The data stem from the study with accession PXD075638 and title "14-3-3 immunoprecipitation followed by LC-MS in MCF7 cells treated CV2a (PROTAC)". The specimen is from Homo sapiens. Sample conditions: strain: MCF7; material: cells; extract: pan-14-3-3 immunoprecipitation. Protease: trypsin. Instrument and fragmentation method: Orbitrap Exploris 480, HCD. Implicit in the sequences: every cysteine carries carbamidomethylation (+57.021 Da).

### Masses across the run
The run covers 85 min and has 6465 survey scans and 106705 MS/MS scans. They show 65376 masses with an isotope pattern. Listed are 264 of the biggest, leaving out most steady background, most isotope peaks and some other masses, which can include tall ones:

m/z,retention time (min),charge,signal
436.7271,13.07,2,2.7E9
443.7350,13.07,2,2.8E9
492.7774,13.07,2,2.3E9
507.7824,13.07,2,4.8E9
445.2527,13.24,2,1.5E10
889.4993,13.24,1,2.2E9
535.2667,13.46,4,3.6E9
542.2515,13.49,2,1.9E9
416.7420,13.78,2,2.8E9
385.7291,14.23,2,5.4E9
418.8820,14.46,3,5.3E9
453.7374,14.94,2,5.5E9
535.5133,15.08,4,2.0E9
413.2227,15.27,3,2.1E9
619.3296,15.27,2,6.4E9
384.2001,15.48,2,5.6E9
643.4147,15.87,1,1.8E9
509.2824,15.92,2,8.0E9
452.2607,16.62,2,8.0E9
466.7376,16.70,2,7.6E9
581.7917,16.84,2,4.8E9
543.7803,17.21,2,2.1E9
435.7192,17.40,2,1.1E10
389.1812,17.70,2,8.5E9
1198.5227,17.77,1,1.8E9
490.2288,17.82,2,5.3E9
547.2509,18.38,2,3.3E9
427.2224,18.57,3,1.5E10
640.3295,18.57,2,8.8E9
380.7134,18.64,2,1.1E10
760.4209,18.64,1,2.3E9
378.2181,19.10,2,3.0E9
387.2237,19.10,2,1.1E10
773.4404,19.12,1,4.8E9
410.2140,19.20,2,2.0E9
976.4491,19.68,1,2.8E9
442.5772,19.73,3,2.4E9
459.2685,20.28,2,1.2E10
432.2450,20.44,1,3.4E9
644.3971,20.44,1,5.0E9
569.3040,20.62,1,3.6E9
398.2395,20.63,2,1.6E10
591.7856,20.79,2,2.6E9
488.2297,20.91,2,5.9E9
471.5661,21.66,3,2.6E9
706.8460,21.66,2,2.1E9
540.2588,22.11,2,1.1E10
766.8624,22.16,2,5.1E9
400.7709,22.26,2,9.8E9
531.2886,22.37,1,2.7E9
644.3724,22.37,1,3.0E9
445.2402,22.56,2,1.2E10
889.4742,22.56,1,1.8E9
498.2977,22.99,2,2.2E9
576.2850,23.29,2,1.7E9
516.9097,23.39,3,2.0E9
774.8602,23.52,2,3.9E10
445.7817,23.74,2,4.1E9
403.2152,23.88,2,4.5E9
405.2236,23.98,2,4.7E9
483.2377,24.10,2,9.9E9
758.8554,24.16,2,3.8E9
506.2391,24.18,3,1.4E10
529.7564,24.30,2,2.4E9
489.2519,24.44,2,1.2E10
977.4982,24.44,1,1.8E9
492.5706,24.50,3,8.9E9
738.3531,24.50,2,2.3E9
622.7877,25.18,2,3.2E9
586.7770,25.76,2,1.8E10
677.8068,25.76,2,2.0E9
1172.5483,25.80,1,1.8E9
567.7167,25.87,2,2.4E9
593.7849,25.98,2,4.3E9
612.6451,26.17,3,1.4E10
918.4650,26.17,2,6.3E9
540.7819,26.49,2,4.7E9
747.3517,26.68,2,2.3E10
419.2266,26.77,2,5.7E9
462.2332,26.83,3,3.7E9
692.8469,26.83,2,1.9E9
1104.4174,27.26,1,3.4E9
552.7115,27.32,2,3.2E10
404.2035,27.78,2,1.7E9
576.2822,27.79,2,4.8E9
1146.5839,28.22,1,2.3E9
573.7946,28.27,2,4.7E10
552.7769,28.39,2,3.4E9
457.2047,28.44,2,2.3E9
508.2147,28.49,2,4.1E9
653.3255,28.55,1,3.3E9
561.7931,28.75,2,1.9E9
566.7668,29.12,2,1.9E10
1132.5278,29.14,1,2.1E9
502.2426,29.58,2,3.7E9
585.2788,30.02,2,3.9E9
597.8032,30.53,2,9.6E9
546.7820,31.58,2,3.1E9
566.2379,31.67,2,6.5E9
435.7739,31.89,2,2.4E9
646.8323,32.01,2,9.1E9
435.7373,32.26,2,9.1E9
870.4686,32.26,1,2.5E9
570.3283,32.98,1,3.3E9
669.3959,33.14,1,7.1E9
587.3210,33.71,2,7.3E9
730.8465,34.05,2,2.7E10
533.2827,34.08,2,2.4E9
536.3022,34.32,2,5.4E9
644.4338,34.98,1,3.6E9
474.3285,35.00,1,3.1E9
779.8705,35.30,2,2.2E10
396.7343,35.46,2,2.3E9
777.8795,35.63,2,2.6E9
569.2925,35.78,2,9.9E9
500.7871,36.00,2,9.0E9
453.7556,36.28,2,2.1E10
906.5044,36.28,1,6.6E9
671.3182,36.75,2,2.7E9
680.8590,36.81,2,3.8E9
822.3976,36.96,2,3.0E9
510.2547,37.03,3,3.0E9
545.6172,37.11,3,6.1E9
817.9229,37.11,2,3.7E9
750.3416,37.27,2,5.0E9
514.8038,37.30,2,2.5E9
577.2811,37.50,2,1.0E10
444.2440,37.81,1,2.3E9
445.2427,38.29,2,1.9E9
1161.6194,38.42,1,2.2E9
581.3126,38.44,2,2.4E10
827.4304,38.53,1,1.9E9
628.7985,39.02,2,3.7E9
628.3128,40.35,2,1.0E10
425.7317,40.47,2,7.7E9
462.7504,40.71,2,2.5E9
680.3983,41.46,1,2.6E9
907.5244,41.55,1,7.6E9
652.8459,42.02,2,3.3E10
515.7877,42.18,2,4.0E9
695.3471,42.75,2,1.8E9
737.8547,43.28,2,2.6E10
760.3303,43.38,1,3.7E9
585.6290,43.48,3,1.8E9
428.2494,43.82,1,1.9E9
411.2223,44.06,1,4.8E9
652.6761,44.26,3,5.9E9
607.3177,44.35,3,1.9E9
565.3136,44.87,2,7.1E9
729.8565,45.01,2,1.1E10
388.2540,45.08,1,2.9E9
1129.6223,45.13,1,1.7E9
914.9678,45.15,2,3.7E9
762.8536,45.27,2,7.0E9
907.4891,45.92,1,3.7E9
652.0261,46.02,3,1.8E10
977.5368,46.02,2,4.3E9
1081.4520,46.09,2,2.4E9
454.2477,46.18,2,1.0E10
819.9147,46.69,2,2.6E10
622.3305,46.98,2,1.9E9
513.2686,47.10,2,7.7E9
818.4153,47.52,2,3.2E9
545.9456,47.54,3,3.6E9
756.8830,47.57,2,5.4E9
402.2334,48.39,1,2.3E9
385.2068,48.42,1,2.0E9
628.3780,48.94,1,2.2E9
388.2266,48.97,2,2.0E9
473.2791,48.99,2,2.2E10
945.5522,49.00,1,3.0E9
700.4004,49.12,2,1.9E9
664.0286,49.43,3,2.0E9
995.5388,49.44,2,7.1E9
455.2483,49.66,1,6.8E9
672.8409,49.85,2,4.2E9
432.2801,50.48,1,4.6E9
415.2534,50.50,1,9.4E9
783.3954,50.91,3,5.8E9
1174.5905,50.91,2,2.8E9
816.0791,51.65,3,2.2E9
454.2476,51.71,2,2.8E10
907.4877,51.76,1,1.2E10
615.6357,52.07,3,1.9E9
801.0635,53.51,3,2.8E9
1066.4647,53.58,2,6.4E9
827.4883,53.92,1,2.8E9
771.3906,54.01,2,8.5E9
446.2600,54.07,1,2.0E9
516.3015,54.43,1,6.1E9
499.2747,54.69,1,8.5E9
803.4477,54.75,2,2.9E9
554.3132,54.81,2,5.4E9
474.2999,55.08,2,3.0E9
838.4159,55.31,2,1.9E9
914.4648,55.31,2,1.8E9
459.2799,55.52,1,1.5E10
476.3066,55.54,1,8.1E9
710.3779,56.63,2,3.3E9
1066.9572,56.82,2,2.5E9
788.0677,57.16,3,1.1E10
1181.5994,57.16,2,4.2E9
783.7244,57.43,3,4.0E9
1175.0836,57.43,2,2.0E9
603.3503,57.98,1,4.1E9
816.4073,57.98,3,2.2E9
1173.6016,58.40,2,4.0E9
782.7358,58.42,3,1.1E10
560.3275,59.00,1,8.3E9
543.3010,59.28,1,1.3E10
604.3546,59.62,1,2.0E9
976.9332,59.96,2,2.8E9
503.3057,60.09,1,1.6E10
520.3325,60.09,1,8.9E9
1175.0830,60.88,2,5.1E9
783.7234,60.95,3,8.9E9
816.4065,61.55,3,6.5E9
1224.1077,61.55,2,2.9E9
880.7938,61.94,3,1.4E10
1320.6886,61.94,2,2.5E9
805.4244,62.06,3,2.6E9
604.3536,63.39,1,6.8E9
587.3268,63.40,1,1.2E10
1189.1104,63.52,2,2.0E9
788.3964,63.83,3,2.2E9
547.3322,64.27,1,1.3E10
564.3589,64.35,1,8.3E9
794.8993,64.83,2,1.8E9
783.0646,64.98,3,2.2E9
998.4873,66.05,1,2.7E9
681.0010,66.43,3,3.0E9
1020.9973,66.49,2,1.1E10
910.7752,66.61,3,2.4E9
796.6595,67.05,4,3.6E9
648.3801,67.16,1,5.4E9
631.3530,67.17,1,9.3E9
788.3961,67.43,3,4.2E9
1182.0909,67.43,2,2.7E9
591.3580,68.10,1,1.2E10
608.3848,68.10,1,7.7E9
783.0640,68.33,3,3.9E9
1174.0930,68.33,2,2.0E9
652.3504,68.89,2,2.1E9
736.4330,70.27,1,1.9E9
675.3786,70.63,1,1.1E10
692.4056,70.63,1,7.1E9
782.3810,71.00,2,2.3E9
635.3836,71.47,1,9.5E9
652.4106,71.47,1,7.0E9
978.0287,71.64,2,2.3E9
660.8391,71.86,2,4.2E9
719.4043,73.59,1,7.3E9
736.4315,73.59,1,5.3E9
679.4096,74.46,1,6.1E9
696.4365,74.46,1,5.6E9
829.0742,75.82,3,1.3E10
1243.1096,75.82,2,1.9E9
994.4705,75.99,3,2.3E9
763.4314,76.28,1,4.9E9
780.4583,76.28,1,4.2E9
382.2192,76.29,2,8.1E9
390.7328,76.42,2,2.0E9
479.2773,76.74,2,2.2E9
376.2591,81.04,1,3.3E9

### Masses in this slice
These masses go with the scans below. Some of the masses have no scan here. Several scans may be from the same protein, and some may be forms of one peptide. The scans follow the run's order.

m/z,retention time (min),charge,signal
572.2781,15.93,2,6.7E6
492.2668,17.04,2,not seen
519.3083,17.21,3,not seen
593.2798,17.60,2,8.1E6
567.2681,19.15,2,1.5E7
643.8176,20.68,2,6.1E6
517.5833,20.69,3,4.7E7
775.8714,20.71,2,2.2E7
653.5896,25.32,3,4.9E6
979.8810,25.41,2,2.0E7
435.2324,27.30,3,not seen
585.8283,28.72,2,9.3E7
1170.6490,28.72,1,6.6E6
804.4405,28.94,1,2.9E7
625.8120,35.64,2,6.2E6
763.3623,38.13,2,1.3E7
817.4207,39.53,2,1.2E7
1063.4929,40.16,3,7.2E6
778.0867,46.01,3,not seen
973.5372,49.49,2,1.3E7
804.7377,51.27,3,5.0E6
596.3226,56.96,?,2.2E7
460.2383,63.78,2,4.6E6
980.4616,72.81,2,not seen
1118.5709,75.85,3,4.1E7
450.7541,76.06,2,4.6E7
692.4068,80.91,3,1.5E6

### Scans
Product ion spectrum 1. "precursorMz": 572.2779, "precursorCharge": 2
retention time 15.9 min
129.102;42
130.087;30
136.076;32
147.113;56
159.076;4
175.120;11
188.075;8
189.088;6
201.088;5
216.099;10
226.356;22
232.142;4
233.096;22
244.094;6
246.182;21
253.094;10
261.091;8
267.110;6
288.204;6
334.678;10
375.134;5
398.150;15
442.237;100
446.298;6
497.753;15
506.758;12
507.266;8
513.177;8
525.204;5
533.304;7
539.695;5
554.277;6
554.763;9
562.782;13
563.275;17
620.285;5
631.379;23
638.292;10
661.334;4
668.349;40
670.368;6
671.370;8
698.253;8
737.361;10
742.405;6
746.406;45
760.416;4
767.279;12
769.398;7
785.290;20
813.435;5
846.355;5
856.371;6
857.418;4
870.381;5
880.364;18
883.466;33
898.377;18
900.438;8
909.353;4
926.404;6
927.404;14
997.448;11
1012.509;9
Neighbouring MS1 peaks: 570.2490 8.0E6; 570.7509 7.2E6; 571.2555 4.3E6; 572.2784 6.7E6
Peak labels:
y_1 +K: 147.113
y_2 +V: 246.182
y_4 +SL: 446.298
y_6 +GQ: 631.379
y_7 +D: 746.406
y_8 +H: 883.466
y_8^2: 442.237
y_9 +E: 1012.509
y_9^2: 506.758
b_2 +ME: 261.091
b_3 +H: 398.150
b_4 +D: 513.177
b_6 +GQ: 698.253
b_7 +S: 785.290
b_8 +L: 898.377
b_9 +V: 997.448
y_1-H2O: 129.102
y_1-NH3: 130.087
y_9-H2O^2: 497.753
b_7-H2O: 767.279
b_8-H2O: 880.364
a_2: 233.096
a_8: 870.381
prec-H2O^2: 563.275
internal-QS: 216.099
internal-HD: 253.094
internal-EH: 267.110
Shortlist:
#1 MEHDGQSLVK	almost certain, 99%

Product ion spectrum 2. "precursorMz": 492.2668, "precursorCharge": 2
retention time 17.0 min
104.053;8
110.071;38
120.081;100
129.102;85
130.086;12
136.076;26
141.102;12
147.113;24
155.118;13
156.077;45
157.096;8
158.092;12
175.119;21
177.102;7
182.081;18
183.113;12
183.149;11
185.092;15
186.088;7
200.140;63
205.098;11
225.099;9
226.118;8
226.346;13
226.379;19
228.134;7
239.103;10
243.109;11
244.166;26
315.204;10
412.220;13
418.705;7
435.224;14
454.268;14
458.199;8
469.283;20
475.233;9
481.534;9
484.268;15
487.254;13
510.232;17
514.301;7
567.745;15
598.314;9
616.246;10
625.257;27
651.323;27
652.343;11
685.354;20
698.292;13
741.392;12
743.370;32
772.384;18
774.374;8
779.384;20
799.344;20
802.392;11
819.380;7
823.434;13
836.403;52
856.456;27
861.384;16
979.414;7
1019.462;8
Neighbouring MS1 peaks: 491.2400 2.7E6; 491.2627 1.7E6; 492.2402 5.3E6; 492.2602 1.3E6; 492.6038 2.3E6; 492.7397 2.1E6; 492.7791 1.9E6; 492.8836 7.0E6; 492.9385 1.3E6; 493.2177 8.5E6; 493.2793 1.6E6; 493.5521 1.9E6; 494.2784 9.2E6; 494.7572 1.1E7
Peak labels:
y_1 +K: 147.113
y_4 +PEN: 487.254
y_6 +PT: 685.354
y_7 +S: 772.384
y_8^2 +P: 435.224
y_1-H2O: 129.102
y_1-NH3: 130.086
b_8-NH3: 819.380
a_2: 183.149
Shortlist:
#1 LPSPTPENK picked at isotope +1	highly likely, 90%

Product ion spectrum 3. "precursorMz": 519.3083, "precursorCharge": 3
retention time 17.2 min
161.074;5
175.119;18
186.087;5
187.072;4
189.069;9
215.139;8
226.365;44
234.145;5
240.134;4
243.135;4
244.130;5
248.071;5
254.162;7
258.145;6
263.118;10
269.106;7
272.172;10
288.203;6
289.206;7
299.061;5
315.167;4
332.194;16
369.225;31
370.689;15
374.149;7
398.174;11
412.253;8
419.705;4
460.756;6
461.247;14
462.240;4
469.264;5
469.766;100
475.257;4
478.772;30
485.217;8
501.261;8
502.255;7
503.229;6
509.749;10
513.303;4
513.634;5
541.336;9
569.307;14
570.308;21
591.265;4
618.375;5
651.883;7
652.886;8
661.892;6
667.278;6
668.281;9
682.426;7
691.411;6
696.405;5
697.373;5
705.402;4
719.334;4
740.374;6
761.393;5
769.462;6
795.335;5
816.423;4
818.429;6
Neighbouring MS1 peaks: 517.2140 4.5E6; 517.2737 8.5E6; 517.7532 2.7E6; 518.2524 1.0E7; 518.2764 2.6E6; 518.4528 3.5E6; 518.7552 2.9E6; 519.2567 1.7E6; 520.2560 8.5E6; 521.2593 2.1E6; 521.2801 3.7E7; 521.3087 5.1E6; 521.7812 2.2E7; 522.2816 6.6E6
Peak labels:
y_2 +SK: 234.145
y_5 +PGS: 475.257
y_13^2: 651.883
b_2 +PR: 254.162
b_10^2: 541.336
b_12^2 +PG: 618.375
b_13^2 +S: 661.892
b_14^2 +S: 705.402
b_13-H2O^2: 652.886
b_14-H2O^2: 696.405
prec-H2O^3: 513.303
prec-NH3^3: 513.634
Shortlist:
#1 PRPPRPLPVAPGSSK	about even, 40%
#2 none of these	about even, 60%

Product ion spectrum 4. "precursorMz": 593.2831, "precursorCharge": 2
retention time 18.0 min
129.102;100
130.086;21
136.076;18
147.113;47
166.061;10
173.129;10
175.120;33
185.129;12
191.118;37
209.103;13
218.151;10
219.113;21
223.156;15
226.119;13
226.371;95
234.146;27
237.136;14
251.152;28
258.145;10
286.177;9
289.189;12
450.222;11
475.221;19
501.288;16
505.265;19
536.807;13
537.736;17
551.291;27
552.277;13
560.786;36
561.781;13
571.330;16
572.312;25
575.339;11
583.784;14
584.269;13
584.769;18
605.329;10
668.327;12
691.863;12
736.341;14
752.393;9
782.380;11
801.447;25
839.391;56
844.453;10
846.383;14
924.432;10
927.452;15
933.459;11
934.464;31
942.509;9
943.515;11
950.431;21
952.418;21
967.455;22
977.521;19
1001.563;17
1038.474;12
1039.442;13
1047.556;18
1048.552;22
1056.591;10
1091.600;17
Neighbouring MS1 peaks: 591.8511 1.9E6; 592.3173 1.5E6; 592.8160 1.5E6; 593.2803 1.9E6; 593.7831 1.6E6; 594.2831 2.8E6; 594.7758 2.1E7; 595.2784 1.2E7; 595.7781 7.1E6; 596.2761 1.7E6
Peak labels:
y_1 +K: 147.113
y_2 +A: 218.151
y_3 +A: 289.189
y_5 +SE: 505.265
y_6 +Y: 668.327
y_7 +N: 782.380
y_8 +G: 839.391
y_9 +Q: 967.455
y_10 +A: 1038.474
b_2 +FA: 219.113
b_10: 1039.442
y_1-H2O: 129.102
y_1-NH3: 130.086
y_9-NH3: 950.431
y_9-H2O^2: 475.221
a_2: 191.118
prec-H2O^2: 584.269
prec-NH3^2: 584.769
imm. Y: 136.076
Shortlist:
#1 FAQGNYSEAAK	almost certain, 99%

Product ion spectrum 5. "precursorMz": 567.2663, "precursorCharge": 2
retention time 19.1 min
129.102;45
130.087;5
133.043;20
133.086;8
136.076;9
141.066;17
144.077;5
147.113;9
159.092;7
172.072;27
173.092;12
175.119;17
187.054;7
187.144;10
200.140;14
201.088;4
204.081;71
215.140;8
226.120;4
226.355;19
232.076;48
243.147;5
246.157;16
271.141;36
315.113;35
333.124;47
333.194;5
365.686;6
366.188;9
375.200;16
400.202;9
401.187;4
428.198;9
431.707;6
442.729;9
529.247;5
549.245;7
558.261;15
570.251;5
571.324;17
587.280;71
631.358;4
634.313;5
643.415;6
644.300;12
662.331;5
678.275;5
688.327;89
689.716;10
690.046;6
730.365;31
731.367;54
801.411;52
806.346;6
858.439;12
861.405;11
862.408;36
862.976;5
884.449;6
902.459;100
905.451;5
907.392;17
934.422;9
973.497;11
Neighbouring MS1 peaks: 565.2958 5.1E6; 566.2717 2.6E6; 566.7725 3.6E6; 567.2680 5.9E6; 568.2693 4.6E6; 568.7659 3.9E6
Peak labels:
y_1 +R: 175.119
y_2 +A: 246.157
y_3 +E: 375.200
y_5 +PD: 587.280
y_6 +T: 688.327
y_7 +I: 801.411
y_8 +T: 902.459
y_9 +A: 973.497
b_2 +CA: 232.076
b_3 +T: 333.124
y_5-NH3: 570.251
y_8-H2O: 884.449
y_8-H2O^2: 442.729
b_3-H2O: 315.113
b_4-H2O: 428.198
b_5-H2O: 529.247
a_1: 133.043
a_2: 204.081
prec-H2O^2: 558.261
internal-AT: 173.092
internal-TI-CO: 187.144
internal-EA: 201.088
internal-TI: 215.140
Shortlist:
#1 CATITPDEAR	almost certain, 99%

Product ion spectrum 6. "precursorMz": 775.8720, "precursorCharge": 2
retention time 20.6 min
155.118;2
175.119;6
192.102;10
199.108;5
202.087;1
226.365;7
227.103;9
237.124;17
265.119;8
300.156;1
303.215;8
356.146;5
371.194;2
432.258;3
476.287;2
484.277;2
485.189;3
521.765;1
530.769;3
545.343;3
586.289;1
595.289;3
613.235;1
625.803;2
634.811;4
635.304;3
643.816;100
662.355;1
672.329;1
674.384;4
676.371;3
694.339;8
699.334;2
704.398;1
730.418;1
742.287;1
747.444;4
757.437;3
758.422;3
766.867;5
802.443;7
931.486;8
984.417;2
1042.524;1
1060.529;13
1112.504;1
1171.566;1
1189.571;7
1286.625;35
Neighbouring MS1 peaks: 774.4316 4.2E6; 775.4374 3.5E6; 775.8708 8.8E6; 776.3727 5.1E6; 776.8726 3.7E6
Peak labels:
y_1 +R: 175.119
y_2 +K: 303.215
y_3 +E: 432.258
y_4 +L: 545.343
y_5 +E: 674.384
y_6 +Q: 802.443
y_7 +E: 931.486
y_8 +E: 1060.529
y_8^2: 530.769
y_9 +E: 1189.571
y_9^2: 595.289
y_10 +P: 1286.625
y_10^2: 643.816
y_11^2 +T: 694.339
b_2 +YT: 265.119
y_8-H2O: 1042.524
y_8-H2O^2: 521.765
y_9-H2O: 1171.566
y_9-H2O^2: 586.289
y_10-H2O^2: 634.811
y_10-NH3^2: 635.304
a_2: 237.124
prec-H2O^2: 766.867
internal-TP: 199.108
internal-PE: 227.103
internal-PEE: 356.146
internal-QEL: 371.194
internal-PEEE: 485.189
internal-PEEEQE: 742.287
Shortlist:
#1 YTPEEEQELEKR	almost certain, 99%

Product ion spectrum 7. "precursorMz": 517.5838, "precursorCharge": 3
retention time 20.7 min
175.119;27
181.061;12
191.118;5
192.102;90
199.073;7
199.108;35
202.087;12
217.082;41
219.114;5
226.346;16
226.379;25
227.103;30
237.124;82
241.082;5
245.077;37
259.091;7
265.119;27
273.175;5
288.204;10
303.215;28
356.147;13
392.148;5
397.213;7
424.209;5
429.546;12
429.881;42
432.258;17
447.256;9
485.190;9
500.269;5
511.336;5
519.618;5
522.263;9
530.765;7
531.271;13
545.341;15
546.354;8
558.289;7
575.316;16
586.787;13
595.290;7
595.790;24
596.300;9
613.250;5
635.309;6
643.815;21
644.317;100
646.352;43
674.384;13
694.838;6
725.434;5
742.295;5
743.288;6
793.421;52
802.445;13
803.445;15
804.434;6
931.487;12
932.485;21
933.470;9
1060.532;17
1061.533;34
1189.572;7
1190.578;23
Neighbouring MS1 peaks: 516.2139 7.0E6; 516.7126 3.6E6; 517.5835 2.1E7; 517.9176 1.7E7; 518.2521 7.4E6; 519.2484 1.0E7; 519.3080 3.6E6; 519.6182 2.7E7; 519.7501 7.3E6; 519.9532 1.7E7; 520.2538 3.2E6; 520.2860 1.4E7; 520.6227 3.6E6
Same neutral mass as scan 6, at another charge and at about the same time. Shared peaks include that scan's y_5, y_6, y_7, y_8, y_8^2, y_9, y_9^2 and y_10^2.
Peak labels:
y_1 +R: 175.119
y_2 +K: 303.215
y_3 +E: 432.258
y_4 +L: 545.341
y_4^2: 273.175
y_5 +E: 674.384
y_6 +Q: 802.445
y_7 +E: 931.487
y_8 +E: 1060.532
y_8^2: 530.765
y_9 +E: 1189.572
y_9^2: 595.290
y_10^2 +P: 643.815
y_10^3: 429.546
b_2 +YT: 265.119
y_10-NH3^2: 635.309
a_2: 237.124
internal-PEE: 356.147
internal-PEEE: 485.190
internal-ELEK: 500.269
internal-PEEEQ: 613.250
internal-PEEEQE: 742.295
Shortlist:
#1 YTPEEEQELEKR	almost certain, 99%

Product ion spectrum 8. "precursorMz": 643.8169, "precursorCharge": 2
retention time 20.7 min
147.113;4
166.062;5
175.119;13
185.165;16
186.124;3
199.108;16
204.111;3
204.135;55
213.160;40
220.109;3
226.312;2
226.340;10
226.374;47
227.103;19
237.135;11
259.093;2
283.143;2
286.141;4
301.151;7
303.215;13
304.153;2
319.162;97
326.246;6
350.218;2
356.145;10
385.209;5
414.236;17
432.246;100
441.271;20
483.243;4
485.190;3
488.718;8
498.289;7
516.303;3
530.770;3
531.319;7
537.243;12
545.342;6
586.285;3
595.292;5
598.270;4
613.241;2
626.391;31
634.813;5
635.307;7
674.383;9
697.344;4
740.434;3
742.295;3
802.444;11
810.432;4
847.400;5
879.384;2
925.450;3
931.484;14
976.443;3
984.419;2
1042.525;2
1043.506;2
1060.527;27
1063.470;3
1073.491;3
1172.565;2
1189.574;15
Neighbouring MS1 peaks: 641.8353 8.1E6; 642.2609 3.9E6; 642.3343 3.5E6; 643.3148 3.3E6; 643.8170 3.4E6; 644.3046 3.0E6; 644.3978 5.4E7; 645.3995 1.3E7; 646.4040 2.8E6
Compared with scan 6, this peptide measures about 264.11 Da lighter. Recurring here: that scan's y_4, y_5, y_6, y_7, y_8, y_8^2, y_9 and y_9^2.
Peak labels:
y_1 +R: 175.119
y_2 +K: 303.215
y_4 +LE: 545.342
y_5 +E: 674.383
y_6 +Q: 802.444
y_7 +E: 931.484
y_8 +E: 1060.527
y_8^2: 530.770
y_9 +E: 1189.574
y_9^2: 595.292
b_2 +PE: 227.103
b_3 +E: 356.145
b_4 +E: 485.190
b_5 +Q: 613.241
b_6 +E: 742.295
b_8 +LE: 984.419
y_8-H2O: 1042.525
y_8-NH3: 1043.506
y_9-H2O^2: 586.285
a_2: 199.108
prec-H2O^2: 634.813
prec-NH3^2: 635.307
Shortlist:
#1 PEEEQELEKR	almost certain, 99%

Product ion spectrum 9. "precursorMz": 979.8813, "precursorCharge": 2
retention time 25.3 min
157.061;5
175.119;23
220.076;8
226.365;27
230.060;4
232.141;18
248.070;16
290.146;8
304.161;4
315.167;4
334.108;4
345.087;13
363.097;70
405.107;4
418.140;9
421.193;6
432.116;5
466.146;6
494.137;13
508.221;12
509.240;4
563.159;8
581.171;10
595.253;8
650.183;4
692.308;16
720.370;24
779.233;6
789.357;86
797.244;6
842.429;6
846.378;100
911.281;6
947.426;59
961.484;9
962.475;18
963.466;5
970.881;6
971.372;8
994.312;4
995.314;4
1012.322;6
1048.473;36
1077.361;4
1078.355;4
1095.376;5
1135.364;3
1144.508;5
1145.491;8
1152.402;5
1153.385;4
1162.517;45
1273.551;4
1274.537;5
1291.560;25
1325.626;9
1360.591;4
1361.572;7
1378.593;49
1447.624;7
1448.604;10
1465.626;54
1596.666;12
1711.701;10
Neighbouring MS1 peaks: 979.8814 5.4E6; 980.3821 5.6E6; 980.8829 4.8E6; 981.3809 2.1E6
Peak labels:
y_1 +R: 175.119
y_2 +D: 290.146
y_4 +SM: 508.221
y_5 +S: 595.253
y_6 +P: 692.308
y_7 +P: 789.357
y_8 +G: 846.378
y_9 +T: 947.426
y_10 +T: 1048.473
y_11 +N: 1162.517
y_12 +E: 1291.560
y_13 +S: 1378.593
y_14 +S: 1465.626
y_15 +M: 1596.666
y_16 +D: 1711.701
b_2 +CS: 248.070
b_3 +D: 363.097
b_4 +M: 494.137
b_5 +S: 581.171
b_7 +SE: 797.244
b_8 +N: 911.281
y_11-H2O: 1144.508
y_11-NH3: 1145.491
y_12-H2O: 1273.551
y_12-NH3: 1274.537
y_13-H2O: 1360.591
y_13-NH3: 1361.572
y_14-H2O: 1447.624
y_14-NH3: 1448.604
b_2-H2O: 230.060
b_3-H2O: 345.087
b_5-H2O: 563.159
b_7-H2O: 779.233
b_9-NH3: 995.314
b_10-H2O: 1095.376
b_11-H2O: 1152.402
b_11-NH3: 1153.385
a_2: 220.076
a_4: 466.146
prec-H2O^2: 970.881
prec-NH3^2: 971.372
internal-SDM: 334.108
Shortlist:
#1 CSDMSSENTTGPPSSMDR	almost certain, 99%

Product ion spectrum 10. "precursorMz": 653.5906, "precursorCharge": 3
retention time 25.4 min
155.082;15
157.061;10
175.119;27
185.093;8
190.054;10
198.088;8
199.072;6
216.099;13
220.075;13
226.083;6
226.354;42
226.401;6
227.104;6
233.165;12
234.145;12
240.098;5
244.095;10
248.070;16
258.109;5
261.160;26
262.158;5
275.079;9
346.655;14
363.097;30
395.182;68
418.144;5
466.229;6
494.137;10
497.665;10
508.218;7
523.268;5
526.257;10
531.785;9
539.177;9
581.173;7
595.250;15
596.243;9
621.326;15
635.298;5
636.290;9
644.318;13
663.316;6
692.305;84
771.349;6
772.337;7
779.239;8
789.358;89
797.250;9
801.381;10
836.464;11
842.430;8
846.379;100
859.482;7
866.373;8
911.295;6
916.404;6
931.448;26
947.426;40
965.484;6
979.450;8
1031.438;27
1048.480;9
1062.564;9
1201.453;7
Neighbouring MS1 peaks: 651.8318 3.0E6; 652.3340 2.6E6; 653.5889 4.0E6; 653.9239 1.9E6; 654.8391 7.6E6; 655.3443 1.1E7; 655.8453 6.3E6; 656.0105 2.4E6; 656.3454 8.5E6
The same neutral mass as scan 9, at another charge and at about the same time. Recurring here: that scan's y_1, y_4, y_5, y_6, y_7, y_8, y_9 and y_10.
Peak labels:
y_1 +R: 175.119
y_4 +SMD: 508.218
y_5 +S: 595.250
y_6 +P: 692.305
y_6^2: 346.655
y_7 +P: 789.358
y_7^2: 395.182
y_8 +G: 846.379
y_9 +T: 947.426
y_10 +T: 1048.480
b_2 +CS: 248.070
b_3 +D: 363.097
b_4 +M: 494.137
b_5 +S: 581.173
b_7 +SE: 797.250
b_8 +N: 911.295
y_7-H2O: 771.349
y_7-NH3: 772.337
y_10-NH3: 1031.438
b_7-H2O: 779.239
a_2: 220.075
internal-GP: 155.082
internal-PS: 185.093
internal-NT-H2O: 198.088
internal-NT: 216.099
internal-EN-H2O: 226.083
internal-EN: 244.095
Shortlist:
#1 CSDMSSENTTGPPSSMDR	almost certain, 99%

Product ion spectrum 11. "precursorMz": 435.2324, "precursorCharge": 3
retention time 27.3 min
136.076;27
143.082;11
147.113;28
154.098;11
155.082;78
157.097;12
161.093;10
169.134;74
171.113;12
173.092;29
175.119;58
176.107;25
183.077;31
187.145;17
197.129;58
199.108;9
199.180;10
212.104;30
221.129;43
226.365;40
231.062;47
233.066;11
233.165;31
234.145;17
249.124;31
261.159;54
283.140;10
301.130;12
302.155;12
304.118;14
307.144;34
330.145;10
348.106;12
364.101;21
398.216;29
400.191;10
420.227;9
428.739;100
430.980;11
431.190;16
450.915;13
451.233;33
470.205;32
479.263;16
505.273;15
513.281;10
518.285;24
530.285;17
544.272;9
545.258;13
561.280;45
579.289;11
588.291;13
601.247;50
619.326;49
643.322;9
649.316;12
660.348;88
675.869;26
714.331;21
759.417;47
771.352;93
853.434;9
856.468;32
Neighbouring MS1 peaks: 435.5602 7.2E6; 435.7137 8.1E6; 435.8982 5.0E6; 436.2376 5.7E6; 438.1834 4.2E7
Peak labels:
y_1 +R: 175.119
y_5^2: 302.155
y_6 +R: 759.417
b_3 +NSQ: 330.145
b_4 +T: 431.190
b_5 +I: 544.272
Shortlist:
#1 NSQTIREELGR picked at isotope +1	less likely, 35%
#2 none of these	more likely than not, 65%

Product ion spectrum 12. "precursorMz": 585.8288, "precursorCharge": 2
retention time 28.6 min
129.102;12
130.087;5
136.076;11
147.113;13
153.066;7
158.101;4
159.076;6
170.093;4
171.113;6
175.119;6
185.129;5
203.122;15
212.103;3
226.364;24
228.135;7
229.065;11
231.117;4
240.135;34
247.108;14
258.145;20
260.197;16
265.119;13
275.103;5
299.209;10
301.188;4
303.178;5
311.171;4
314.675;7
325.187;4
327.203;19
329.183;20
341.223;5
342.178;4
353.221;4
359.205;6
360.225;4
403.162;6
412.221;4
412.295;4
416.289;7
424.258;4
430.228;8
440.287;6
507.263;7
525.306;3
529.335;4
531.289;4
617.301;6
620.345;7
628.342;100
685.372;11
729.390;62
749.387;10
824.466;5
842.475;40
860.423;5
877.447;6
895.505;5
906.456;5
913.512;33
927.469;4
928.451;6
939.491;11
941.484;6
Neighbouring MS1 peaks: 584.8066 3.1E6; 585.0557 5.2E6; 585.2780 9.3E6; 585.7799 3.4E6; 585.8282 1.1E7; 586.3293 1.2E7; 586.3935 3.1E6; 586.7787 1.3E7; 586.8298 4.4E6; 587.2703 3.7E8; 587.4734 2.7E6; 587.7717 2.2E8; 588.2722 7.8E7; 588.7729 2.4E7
Peak labels:
y_1 +R: 175.119
y_3 +PS: 359.205
y_5 +TA: 531.289
y_6 +P: 628.342
y_6^2: 314.675
y_7 +T: 729.390
y_8 +L: 842.475
y_9 +A: 913.512
b_2 +AS: 159.076
b_3 +V: 258.145
b_4 +A: 329.183
y_3-NH3: 342.178
y_8-H2O: 824.466
y_9-H2O: 895.505
b_3-H2O: 240.135
b_4-H2O: 311.171
b_5-H2O: 424.258
b_6-H2O: 525.306
a_4: 301.188
internal-VA: 171.113
internal-AL: 185.129
Shortlist:
#1 ASVALTPTAPSR	almost certain, 99%

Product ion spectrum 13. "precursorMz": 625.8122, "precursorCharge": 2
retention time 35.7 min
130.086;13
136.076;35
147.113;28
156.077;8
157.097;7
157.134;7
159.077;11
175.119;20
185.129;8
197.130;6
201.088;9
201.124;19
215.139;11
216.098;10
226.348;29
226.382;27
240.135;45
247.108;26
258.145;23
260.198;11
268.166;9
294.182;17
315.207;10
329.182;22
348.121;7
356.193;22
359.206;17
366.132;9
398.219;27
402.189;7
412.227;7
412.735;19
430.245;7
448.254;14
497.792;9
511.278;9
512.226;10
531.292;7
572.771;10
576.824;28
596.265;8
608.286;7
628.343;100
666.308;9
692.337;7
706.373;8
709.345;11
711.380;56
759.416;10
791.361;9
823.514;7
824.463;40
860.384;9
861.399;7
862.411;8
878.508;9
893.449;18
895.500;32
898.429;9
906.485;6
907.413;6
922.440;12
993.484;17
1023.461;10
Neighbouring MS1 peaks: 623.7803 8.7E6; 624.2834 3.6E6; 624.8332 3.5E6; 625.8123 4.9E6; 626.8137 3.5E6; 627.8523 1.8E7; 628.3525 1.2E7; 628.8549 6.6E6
Against scan 12, the neutral mass is about 79.97 Da heavier. Recurring here: that scan's b_2, b_3, b_4, y_1, y_3, y_5 and y_6. Moved by the same mass: scan 12's y_8 to 922.440, y_9 to 993.484.
Peak labels:
y_1 +R: 175.119
y_3 +PS: 359.206
y_4 +A: 430.245
y_5 +T: 531.292
y_6 +P: 628.343
y_8 +LT[Phospho]: 922.440
y_9 +A: 993.484
b_2 +AS: 159.077
b_3 +V: 258.145
b_4 +A: 329.182
y_4-H2O: 412.227
y_7-H3PO4: 711.380
y_7-H3PO4^2: 356.193
y_8-H3PO4: 824.463
y_8-H3PO4^2: 412.735
y_9-H3PO4: 895.500
y_9-H3PO4^2: 448.254
y_10-H3PO4^2: 497.792
b_3-H2O: 240.135
prec-H3PO4^2: 576.824
internal-AL-CO: 157.134
internal-AL: 185.129
Shortlist:
#1 ASVALT[Phospho]PTAPSR	almost certain, 99%

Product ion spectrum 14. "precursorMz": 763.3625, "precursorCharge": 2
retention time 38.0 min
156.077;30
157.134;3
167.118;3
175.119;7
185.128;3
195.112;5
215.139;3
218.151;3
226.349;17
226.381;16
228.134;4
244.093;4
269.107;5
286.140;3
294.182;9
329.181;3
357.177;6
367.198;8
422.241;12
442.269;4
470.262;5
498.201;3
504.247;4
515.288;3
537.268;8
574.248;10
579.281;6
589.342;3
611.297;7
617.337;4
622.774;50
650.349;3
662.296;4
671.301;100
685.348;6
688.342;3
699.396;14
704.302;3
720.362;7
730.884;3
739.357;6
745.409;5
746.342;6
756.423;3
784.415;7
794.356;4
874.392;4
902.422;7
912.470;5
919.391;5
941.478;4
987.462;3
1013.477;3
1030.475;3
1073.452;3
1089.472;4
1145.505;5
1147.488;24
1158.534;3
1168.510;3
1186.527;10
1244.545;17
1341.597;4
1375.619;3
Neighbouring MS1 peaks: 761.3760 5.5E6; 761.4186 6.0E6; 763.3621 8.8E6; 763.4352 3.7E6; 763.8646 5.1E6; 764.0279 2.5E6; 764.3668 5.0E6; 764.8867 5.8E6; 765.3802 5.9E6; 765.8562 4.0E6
Peak labels:
y_1 +H: 156.077
y_6: 704.302
y_8 +SQ: 919.391
y_10 +PM: 1147.488
y_10^2: 574.248
y_11 +P: 1244.545
y_11^2: 622.774
y_12 +P: 1341.597
y_12^2: 671.301
b_2 +LA: 185.128
y_12-H2O^2: 662.296
b_2-H2O: 167.118
a_2: 157.134
internal-PP: 195.112
Shortlist:
#1 LAPPPMSQSTCSLH	highly likely, 90%

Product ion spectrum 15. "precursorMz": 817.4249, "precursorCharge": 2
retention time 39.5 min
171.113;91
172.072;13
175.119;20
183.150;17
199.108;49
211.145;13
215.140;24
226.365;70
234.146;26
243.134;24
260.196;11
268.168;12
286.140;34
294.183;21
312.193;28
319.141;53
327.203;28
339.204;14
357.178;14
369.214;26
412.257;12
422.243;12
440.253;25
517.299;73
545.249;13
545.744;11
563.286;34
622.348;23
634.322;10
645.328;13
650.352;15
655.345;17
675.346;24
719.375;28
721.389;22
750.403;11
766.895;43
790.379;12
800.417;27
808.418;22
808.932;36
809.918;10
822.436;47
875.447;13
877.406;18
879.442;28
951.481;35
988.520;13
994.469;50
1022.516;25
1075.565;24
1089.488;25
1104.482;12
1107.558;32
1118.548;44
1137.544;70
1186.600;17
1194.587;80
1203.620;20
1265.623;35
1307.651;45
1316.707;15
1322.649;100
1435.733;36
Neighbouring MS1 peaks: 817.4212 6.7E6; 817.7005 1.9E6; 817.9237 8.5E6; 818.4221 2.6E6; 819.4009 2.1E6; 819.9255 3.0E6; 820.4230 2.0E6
Peak labels:
y_2 +LK: 260.196
y_6: 622.348
y_7 +Q: 750.403
y_8 +E: 879.442
y_9 +D: 994.469
y_10 +L: 1107.558
y_11 +S: 1194.587
y_12 +A: 1265.623
y_13 +G: 1322.649
y_14 +L: 1435.733
y_15^2 +P: 766.895
b_2 +TP: 199.108
b_3 +L: 312.193
b_4 +G: 369.214
b_5 +A: 440.253
y_5-H2O: 517.299
b_3-H2O: 294.183
b_5-H2O: 422.243
a_2: 171.113
a_5: 412.257
prec-H2O^2: 808.418
internal-PL-CO: 183.150
internal-PL: 211.145
internal-TL: 215.140
internal-PLG: 268.168
internal-PLGA: 339.204
Shortlist:
#1 TPLGASLDEQSSSTLK	highly likely, 90%

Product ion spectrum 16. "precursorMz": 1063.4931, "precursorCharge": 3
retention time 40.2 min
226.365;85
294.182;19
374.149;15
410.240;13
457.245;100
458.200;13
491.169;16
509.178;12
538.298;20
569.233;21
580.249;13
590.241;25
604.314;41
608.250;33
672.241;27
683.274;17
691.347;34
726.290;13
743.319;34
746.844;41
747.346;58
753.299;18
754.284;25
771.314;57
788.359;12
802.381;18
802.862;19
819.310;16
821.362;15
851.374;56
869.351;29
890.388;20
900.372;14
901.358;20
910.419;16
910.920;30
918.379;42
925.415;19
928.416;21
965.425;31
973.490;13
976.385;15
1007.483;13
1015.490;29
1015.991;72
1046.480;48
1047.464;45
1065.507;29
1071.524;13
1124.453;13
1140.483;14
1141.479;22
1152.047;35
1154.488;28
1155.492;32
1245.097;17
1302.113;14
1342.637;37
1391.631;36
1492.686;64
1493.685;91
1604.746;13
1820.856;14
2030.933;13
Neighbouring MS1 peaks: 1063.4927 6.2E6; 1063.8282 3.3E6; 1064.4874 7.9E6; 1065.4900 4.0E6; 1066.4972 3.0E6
Peak labels:
y_7: 788.359
y_8 +H: 925.415
y_11 +GGD: 1154.488
y_14 +PLQ[Deamidated]: 1493.685
y_14^2: 747.346
y_17 +AQQ: 1820.856
y_17^2: 910.920
y_19 +PI: 2030.933
y_19^2: 1015.991
y_22^2 +GSQ: 1152.047
y_23^2 +W: 1245.097
y_24^2 +N: 1302.113
b_4: 458.200
y_15-H2O^2: 802.381
y_15-NH3^2: 802.862
y_19-NH3^2: 1007.483
y_20-NH3^2: 1071.524
b_5-NH3: 569.233
b_6-NH3: 683.274
b_7-NH3: 869.351
b_10-H2O: 1140.483
b_10-NH3: 1141.479
internal-QPIA: 410.240
y_11+i: 1155.492
Shortlist:
#1 QTNNQNWGSQPIAQQPLQ[Deamidated]GGDHSGNYGYK	less likely, 35%
#2 QTNNQNWGSQPIAQQ[Deamidated]PLQGGDHSGNYGYK	less likely, 25%
#3 QTNNQNWGSQPIAQ[Deamidated]QPLQGGDHSGNYGYK	less likely, 25%
#4 none of these	less likely, 15%
Too few site-determining ions to place the modification firmly.

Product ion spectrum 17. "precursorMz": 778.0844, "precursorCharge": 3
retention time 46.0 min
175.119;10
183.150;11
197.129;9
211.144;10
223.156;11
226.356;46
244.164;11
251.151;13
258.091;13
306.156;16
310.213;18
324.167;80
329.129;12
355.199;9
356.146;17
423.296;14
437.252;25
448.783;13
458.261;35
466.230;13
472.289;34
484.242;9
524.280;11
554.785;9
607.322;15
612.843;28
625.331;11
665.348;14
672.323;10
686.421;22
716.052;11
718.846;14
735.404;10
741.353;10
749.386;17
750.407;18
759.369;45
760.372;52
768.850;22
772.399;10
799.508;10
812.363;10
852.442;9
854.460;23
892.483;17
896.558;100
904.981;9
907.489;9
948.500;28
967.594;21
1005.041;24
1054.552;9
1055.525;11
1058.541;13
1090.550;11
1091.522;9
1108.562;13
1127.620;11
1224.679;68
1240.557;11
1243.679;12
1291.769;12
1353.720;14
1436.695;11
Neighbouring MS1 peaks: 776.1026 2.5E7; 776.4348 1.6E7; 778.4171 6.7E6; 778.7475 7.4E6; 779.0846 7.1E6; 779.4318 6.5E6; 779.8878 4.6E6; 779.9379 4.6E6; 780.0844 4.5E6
Peak labels:
y_1 +R: 175.119
y_4 +PSI: 472.289
y_6 +TI: 686.421
y_7 +L: 799.508
y_8 +P: 896.558
y_8^2: 448.783
y_9 +A: 967.594
y_10 +C: 1127.620
y_11 +P: 1224.679
y_11^2: 612.843
y_12 +E: 1353.720
y_15^2 +PEK: 854.460
y_16^2 +T: 904.981
y_17^2 +S: 948.500
y_18^2 +I: 1005.041
y_19^3 +H: 716.052
b_3 +SVH: 324.167
b_4 +I: 437.252
b_5 +S: 524.280
b_6 +T: 625.331
b_10: 1108.562
b_10^2: 554.785
b_13 +PCA: 1436.695
b_13^2: 718.846
b_3-H2O: 306.156
b_6-H2O: 607.322
b_10-H2O: 1090.550
internal-PL-CO: 183.150
internal-PL: 211.144
internal-HI-CO: 223.156
internal-HI: 251.151
internal-PC: 258.091
internal-PCA: 329.129
internal-PEK: 355.199
internal-PEKE: 484.242
Shortlist:
#1 SVHISTPEKEPCAPLTIPSIR	almost certain, 99%

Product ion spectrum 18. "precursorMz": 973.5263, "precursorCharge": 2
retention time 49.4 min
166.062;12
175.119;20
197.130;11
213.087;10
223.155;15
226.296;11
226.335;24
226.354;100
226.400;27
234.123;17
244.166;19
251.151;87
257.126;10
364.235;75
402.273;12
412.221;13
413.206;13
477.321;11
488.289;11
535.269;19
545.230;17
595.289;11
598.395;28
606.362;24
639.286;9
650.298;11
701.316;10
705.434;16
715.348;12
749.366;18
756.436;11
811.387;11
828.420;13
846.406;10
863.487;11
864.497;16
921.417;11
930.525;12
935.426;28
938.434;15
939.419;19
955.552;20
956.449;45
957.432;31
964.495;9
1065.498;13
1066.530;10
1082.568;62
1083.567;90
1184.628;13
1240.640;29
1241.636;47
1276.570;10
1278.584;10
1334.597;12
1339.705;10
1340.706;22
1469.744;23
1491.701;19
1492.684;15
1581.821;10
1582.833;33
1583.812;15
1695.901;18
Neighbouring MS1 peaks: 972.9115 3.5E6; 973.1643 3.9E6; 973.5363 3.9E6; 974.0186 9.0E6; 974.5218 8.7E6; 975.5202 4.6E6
Peak labels:
y_2 +PK: 244.166
y_4 +PF: 488.289
y_10: 1083.567
y_12 +GT: 1241.636
y_13 +V: 1340.706
y_14 +E: 1469.744
y_15 +I: 1582.833
y_16 +I: 1695.901
b_2 +LH: 251.151
b_3 +I: 364.235
b_4 +I: 477.321
b_5 +E: 606.362
b_6 +V: 705.434
b_8 +GT: 863.487
y_10-NH3: 1066.530
a_2: 223.155
Shortlist:
#1 LHIIEVGTPPTGN[Deamidated]QPFPK	less likely, 25%
#2 LHIIEVGTPPTGNQ[Deamidated]PFPK	less likely, 10%
#3 none of these	more likely than not, 65%
Too few site-determining ions to place the modification firmly.

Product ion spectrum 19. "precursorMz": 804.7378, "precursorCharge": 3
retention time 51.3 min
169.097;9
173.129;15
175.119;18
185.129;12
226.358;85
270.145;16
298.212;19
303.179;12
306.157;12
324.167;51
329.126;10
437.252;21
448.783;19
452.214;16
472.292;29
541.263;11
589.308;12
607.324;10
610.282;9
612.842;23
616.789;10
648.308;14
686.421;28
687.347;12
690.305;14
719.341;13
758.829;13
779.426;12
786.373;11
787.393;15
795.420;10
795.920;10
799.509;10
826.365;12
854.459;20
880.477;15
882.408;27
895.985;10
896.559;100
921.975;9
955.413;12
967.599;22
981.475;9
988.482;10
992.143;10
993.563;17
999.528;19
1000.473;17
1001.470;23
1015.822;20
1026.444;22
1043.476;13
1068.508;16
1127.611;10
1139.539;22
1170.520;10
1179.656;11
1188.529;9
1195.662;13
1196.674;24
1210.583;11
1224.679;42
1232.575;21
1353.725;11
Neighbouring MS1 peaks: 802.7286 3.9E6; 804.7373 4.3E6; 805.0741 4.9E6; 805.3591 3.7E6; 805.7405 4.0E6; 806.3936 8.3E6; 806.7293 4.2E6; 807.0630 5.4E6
Relative to scan 17, the neutral mass is about 79.96 Da heavier. Recurring here: scan 17's y_7, y_8, y_8^2, y_9, y_11, y_11^2, y_12 and y_15^2. Shifted by that mass, divided by the ion's charge: that scan's b_10 to 1188.529, b_13^2 to 758.829, y_17^2 to 988.482.
Peak labels:
y_1 +R: 175.119
y_4 +PSI: 472.292
y_6 +TI: 686.421
y_7 +L: 799.509
y_8 +P: 896.559
y_8^2: 448.783
y_9 +A: 967.599
y_11 +PC: 1224.679
y_11^2: 612.842
y_12 +E: 1353.725
y_15^2 +PEK: 854.459
y_17^2 +ST[Phospho]: 988.482
b_3 +SVH: 324.167
b_4 +I: 437.252
b_10: 1188.529
b_13^2 +PCA: 758.829
y_16-H3PO4^2: 895.985
b_2-H2O: 169.097
b_3-H2O: 306.157
b_6-H3PO4: 607.324
b_10-H2O: 1170.520
b_17-H3PO4^2: 921.975
internal-PCA: 329.126
Shortlist:
#1 SVHIST[Phospho]PEKEPCAPLTIPSIR	highly likely, 85%
#2 SVHIS[Phospho]TPEKEPCAPLTIPSIR	less likely, 10%
Too few site-determining ions to place the modification firmly.

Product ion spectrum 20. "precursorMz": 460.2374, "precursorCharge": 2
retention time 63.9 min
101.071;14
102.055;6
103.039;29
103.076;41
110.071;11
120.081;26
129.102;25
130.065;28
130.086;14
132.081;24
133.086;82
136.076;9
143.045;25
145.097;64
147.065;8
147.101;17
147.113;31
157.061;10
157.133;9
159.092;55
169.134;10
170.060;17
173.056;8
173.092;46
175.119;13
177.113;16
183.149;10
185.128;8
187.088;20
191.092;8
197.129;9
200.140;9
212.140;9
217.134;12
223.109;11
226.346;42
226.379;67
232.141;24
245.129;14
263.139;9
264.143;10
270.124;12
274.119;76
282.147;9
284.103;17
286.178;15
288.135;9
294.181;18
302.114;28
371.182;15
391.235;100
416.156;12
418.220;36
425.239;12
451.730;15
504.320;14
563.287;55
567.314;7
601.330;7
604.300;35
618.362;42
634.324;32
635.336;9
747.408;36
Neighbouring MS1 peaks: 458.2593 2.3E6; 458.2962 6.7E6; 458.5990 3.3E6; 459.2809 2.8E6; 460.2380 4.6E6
Peak labels:
y_1 +K: 147.113
y_2 +F: 294.181
y_3 +P: 391.235
y_4 +I: 504.320
y_5 +N: 618.362
b_2 +DW: 302.114
b_3 +N: 416.156
y_1-H2O: 129.102
y_1-NH3: 130.086
y_5-NH3: 601.330
b_2-H2O: 284.103
a_2: 274.119
imm. F: 120.081
imm. W: 159.092
Shortlist:
#1 DWNIPFK	almost certain, 99%

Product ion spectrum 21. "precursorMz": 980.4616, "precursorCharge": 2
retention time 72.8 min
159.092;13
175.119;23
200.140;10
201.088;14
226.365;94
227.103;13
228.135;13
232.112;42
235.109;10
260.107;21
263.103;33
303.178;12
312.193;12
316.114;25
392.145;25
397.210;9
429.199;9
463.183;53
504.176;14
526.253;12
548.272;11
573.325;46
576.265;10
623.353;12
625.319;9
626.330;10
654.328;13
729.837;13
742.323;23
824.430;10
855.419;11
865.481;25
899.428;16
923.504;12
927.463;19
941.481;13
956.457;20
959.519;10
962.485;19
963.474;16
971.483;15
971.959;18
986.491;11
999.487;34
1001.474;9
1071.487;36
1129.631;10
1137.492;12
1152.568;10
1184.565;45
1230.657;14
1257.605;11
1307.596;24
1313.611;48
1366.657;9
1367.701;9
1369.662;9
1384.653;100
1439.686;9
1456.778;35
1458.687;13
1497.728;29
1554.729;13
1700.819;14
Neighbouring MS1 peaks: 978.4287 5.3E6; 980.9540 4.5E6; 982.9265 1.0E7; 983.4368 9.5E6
Peak labels: -
Shortlist: not identified
Seems to contain ions of: CVEDPETGLCLLPLTDK, 2+, precursor 980.47. Ions: b_2 260.107, b_4 504.176, y_5 573.325, y_8 959.519, y_10 1129.631, y_13 1456.778

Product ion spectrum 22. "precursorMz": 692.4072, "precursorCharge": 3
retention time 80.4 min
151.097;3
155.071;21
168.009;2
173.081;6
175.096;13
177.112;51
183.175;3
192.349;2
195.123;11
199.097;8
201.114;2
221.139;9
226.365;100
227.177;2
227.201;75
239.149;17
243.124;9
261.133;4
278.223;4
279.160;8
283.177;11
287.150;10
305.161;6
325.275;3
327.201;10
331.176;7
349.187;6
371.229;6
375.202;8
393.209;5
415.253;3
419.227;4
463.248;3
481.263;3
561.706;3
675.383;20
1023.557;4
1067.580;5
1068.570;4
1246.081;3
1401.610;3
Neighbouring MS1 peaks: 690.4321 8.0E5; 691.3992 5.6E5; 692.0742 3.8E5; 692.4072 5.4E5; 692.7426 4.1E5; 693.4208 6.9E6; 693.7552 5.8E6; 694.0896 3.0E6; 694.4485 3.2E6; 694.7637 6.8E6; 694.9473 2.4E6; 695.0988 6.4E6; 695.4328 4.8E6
Peak labels: -
Shortlist: unidentified

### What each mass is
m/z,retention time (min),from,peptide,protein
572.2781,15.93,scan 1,MEHDGQSLVK,ITPRID2
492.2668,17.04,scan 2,LPSPTPENK picked at isotope +1,DAB2IP
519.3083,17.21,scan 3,PRPPRPLPVAPGSSK (only a guess),"PIK3R1, if the peptide is right"
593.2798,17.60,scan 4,FAQGNYSEAAK,CLTC
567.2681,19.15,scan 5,CATITPDEAR,IDH2
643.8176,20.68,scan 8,PEEEQELEKR,ITPRID2
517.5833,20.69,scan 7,YTPEEEQELEKR,ITPRID2
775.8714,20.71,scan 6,YTPEEEQELEKR,ITPRID2
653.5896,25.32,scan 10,CSDMSSENTTGPPSSMDR,ITPRID2
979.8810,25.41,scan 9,CSDMSSENTTGPPSSMDR,ITPRID2
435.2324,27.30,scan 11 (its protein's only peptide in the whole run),NSQTIREELGR picked at isotope +1 (only a guess),"DENND2C, if the peptide is right (rests on one peptide)"
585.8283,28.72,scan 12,ASVALTPTAPSR,ITPRID2
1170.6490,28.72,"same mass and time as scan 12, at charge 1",ASVALTPTAPSR,ITPRID2
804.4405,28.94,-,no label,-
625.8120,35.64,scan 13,ASVALT[Phospho]PTAPSR,ITPRID2
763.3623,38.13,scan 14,LAPPPMSQSTCSLH,ITPRID2
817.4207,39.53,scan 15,TPLGASLDEQSSSTLK,ITPRID2
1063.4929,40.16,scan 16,QTNNQNWGSQPIAQQPLQ[Deamidated]GGDHSGNYGYK (site uncertain),SYNCRIP
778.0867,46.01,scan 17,SVHISTPEKEPCAPLTIPSIR,ITPRID2
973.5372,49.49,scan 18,LHIIEVGTPPTGN[Deamidated]QPFPK (only a guess),"CLTC, if the peptide is right"
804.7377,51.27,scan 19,SVHIST[Phospho]PEKEPCAPLTIPSIR (site uncertain),ITPRID2
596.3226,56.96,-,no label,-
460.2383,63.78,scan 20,DWNIPFK,NIFK
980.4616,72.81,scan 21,no label,-
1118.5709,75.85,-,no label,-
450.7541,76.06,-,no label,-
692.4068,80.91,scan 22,no label,-

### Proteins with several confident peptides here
- Scans 1, 6, 7, 8, 9, 10, 12, 13, 14, 15, 17 and 19: 8 peptides of Protein ITPRID2 (ITPRID2, P28290). These scans cover residues 87-102, 437-457, 673-690, 775-786, 788-797, 834-847 and 1151-1162 of its 1259 residues.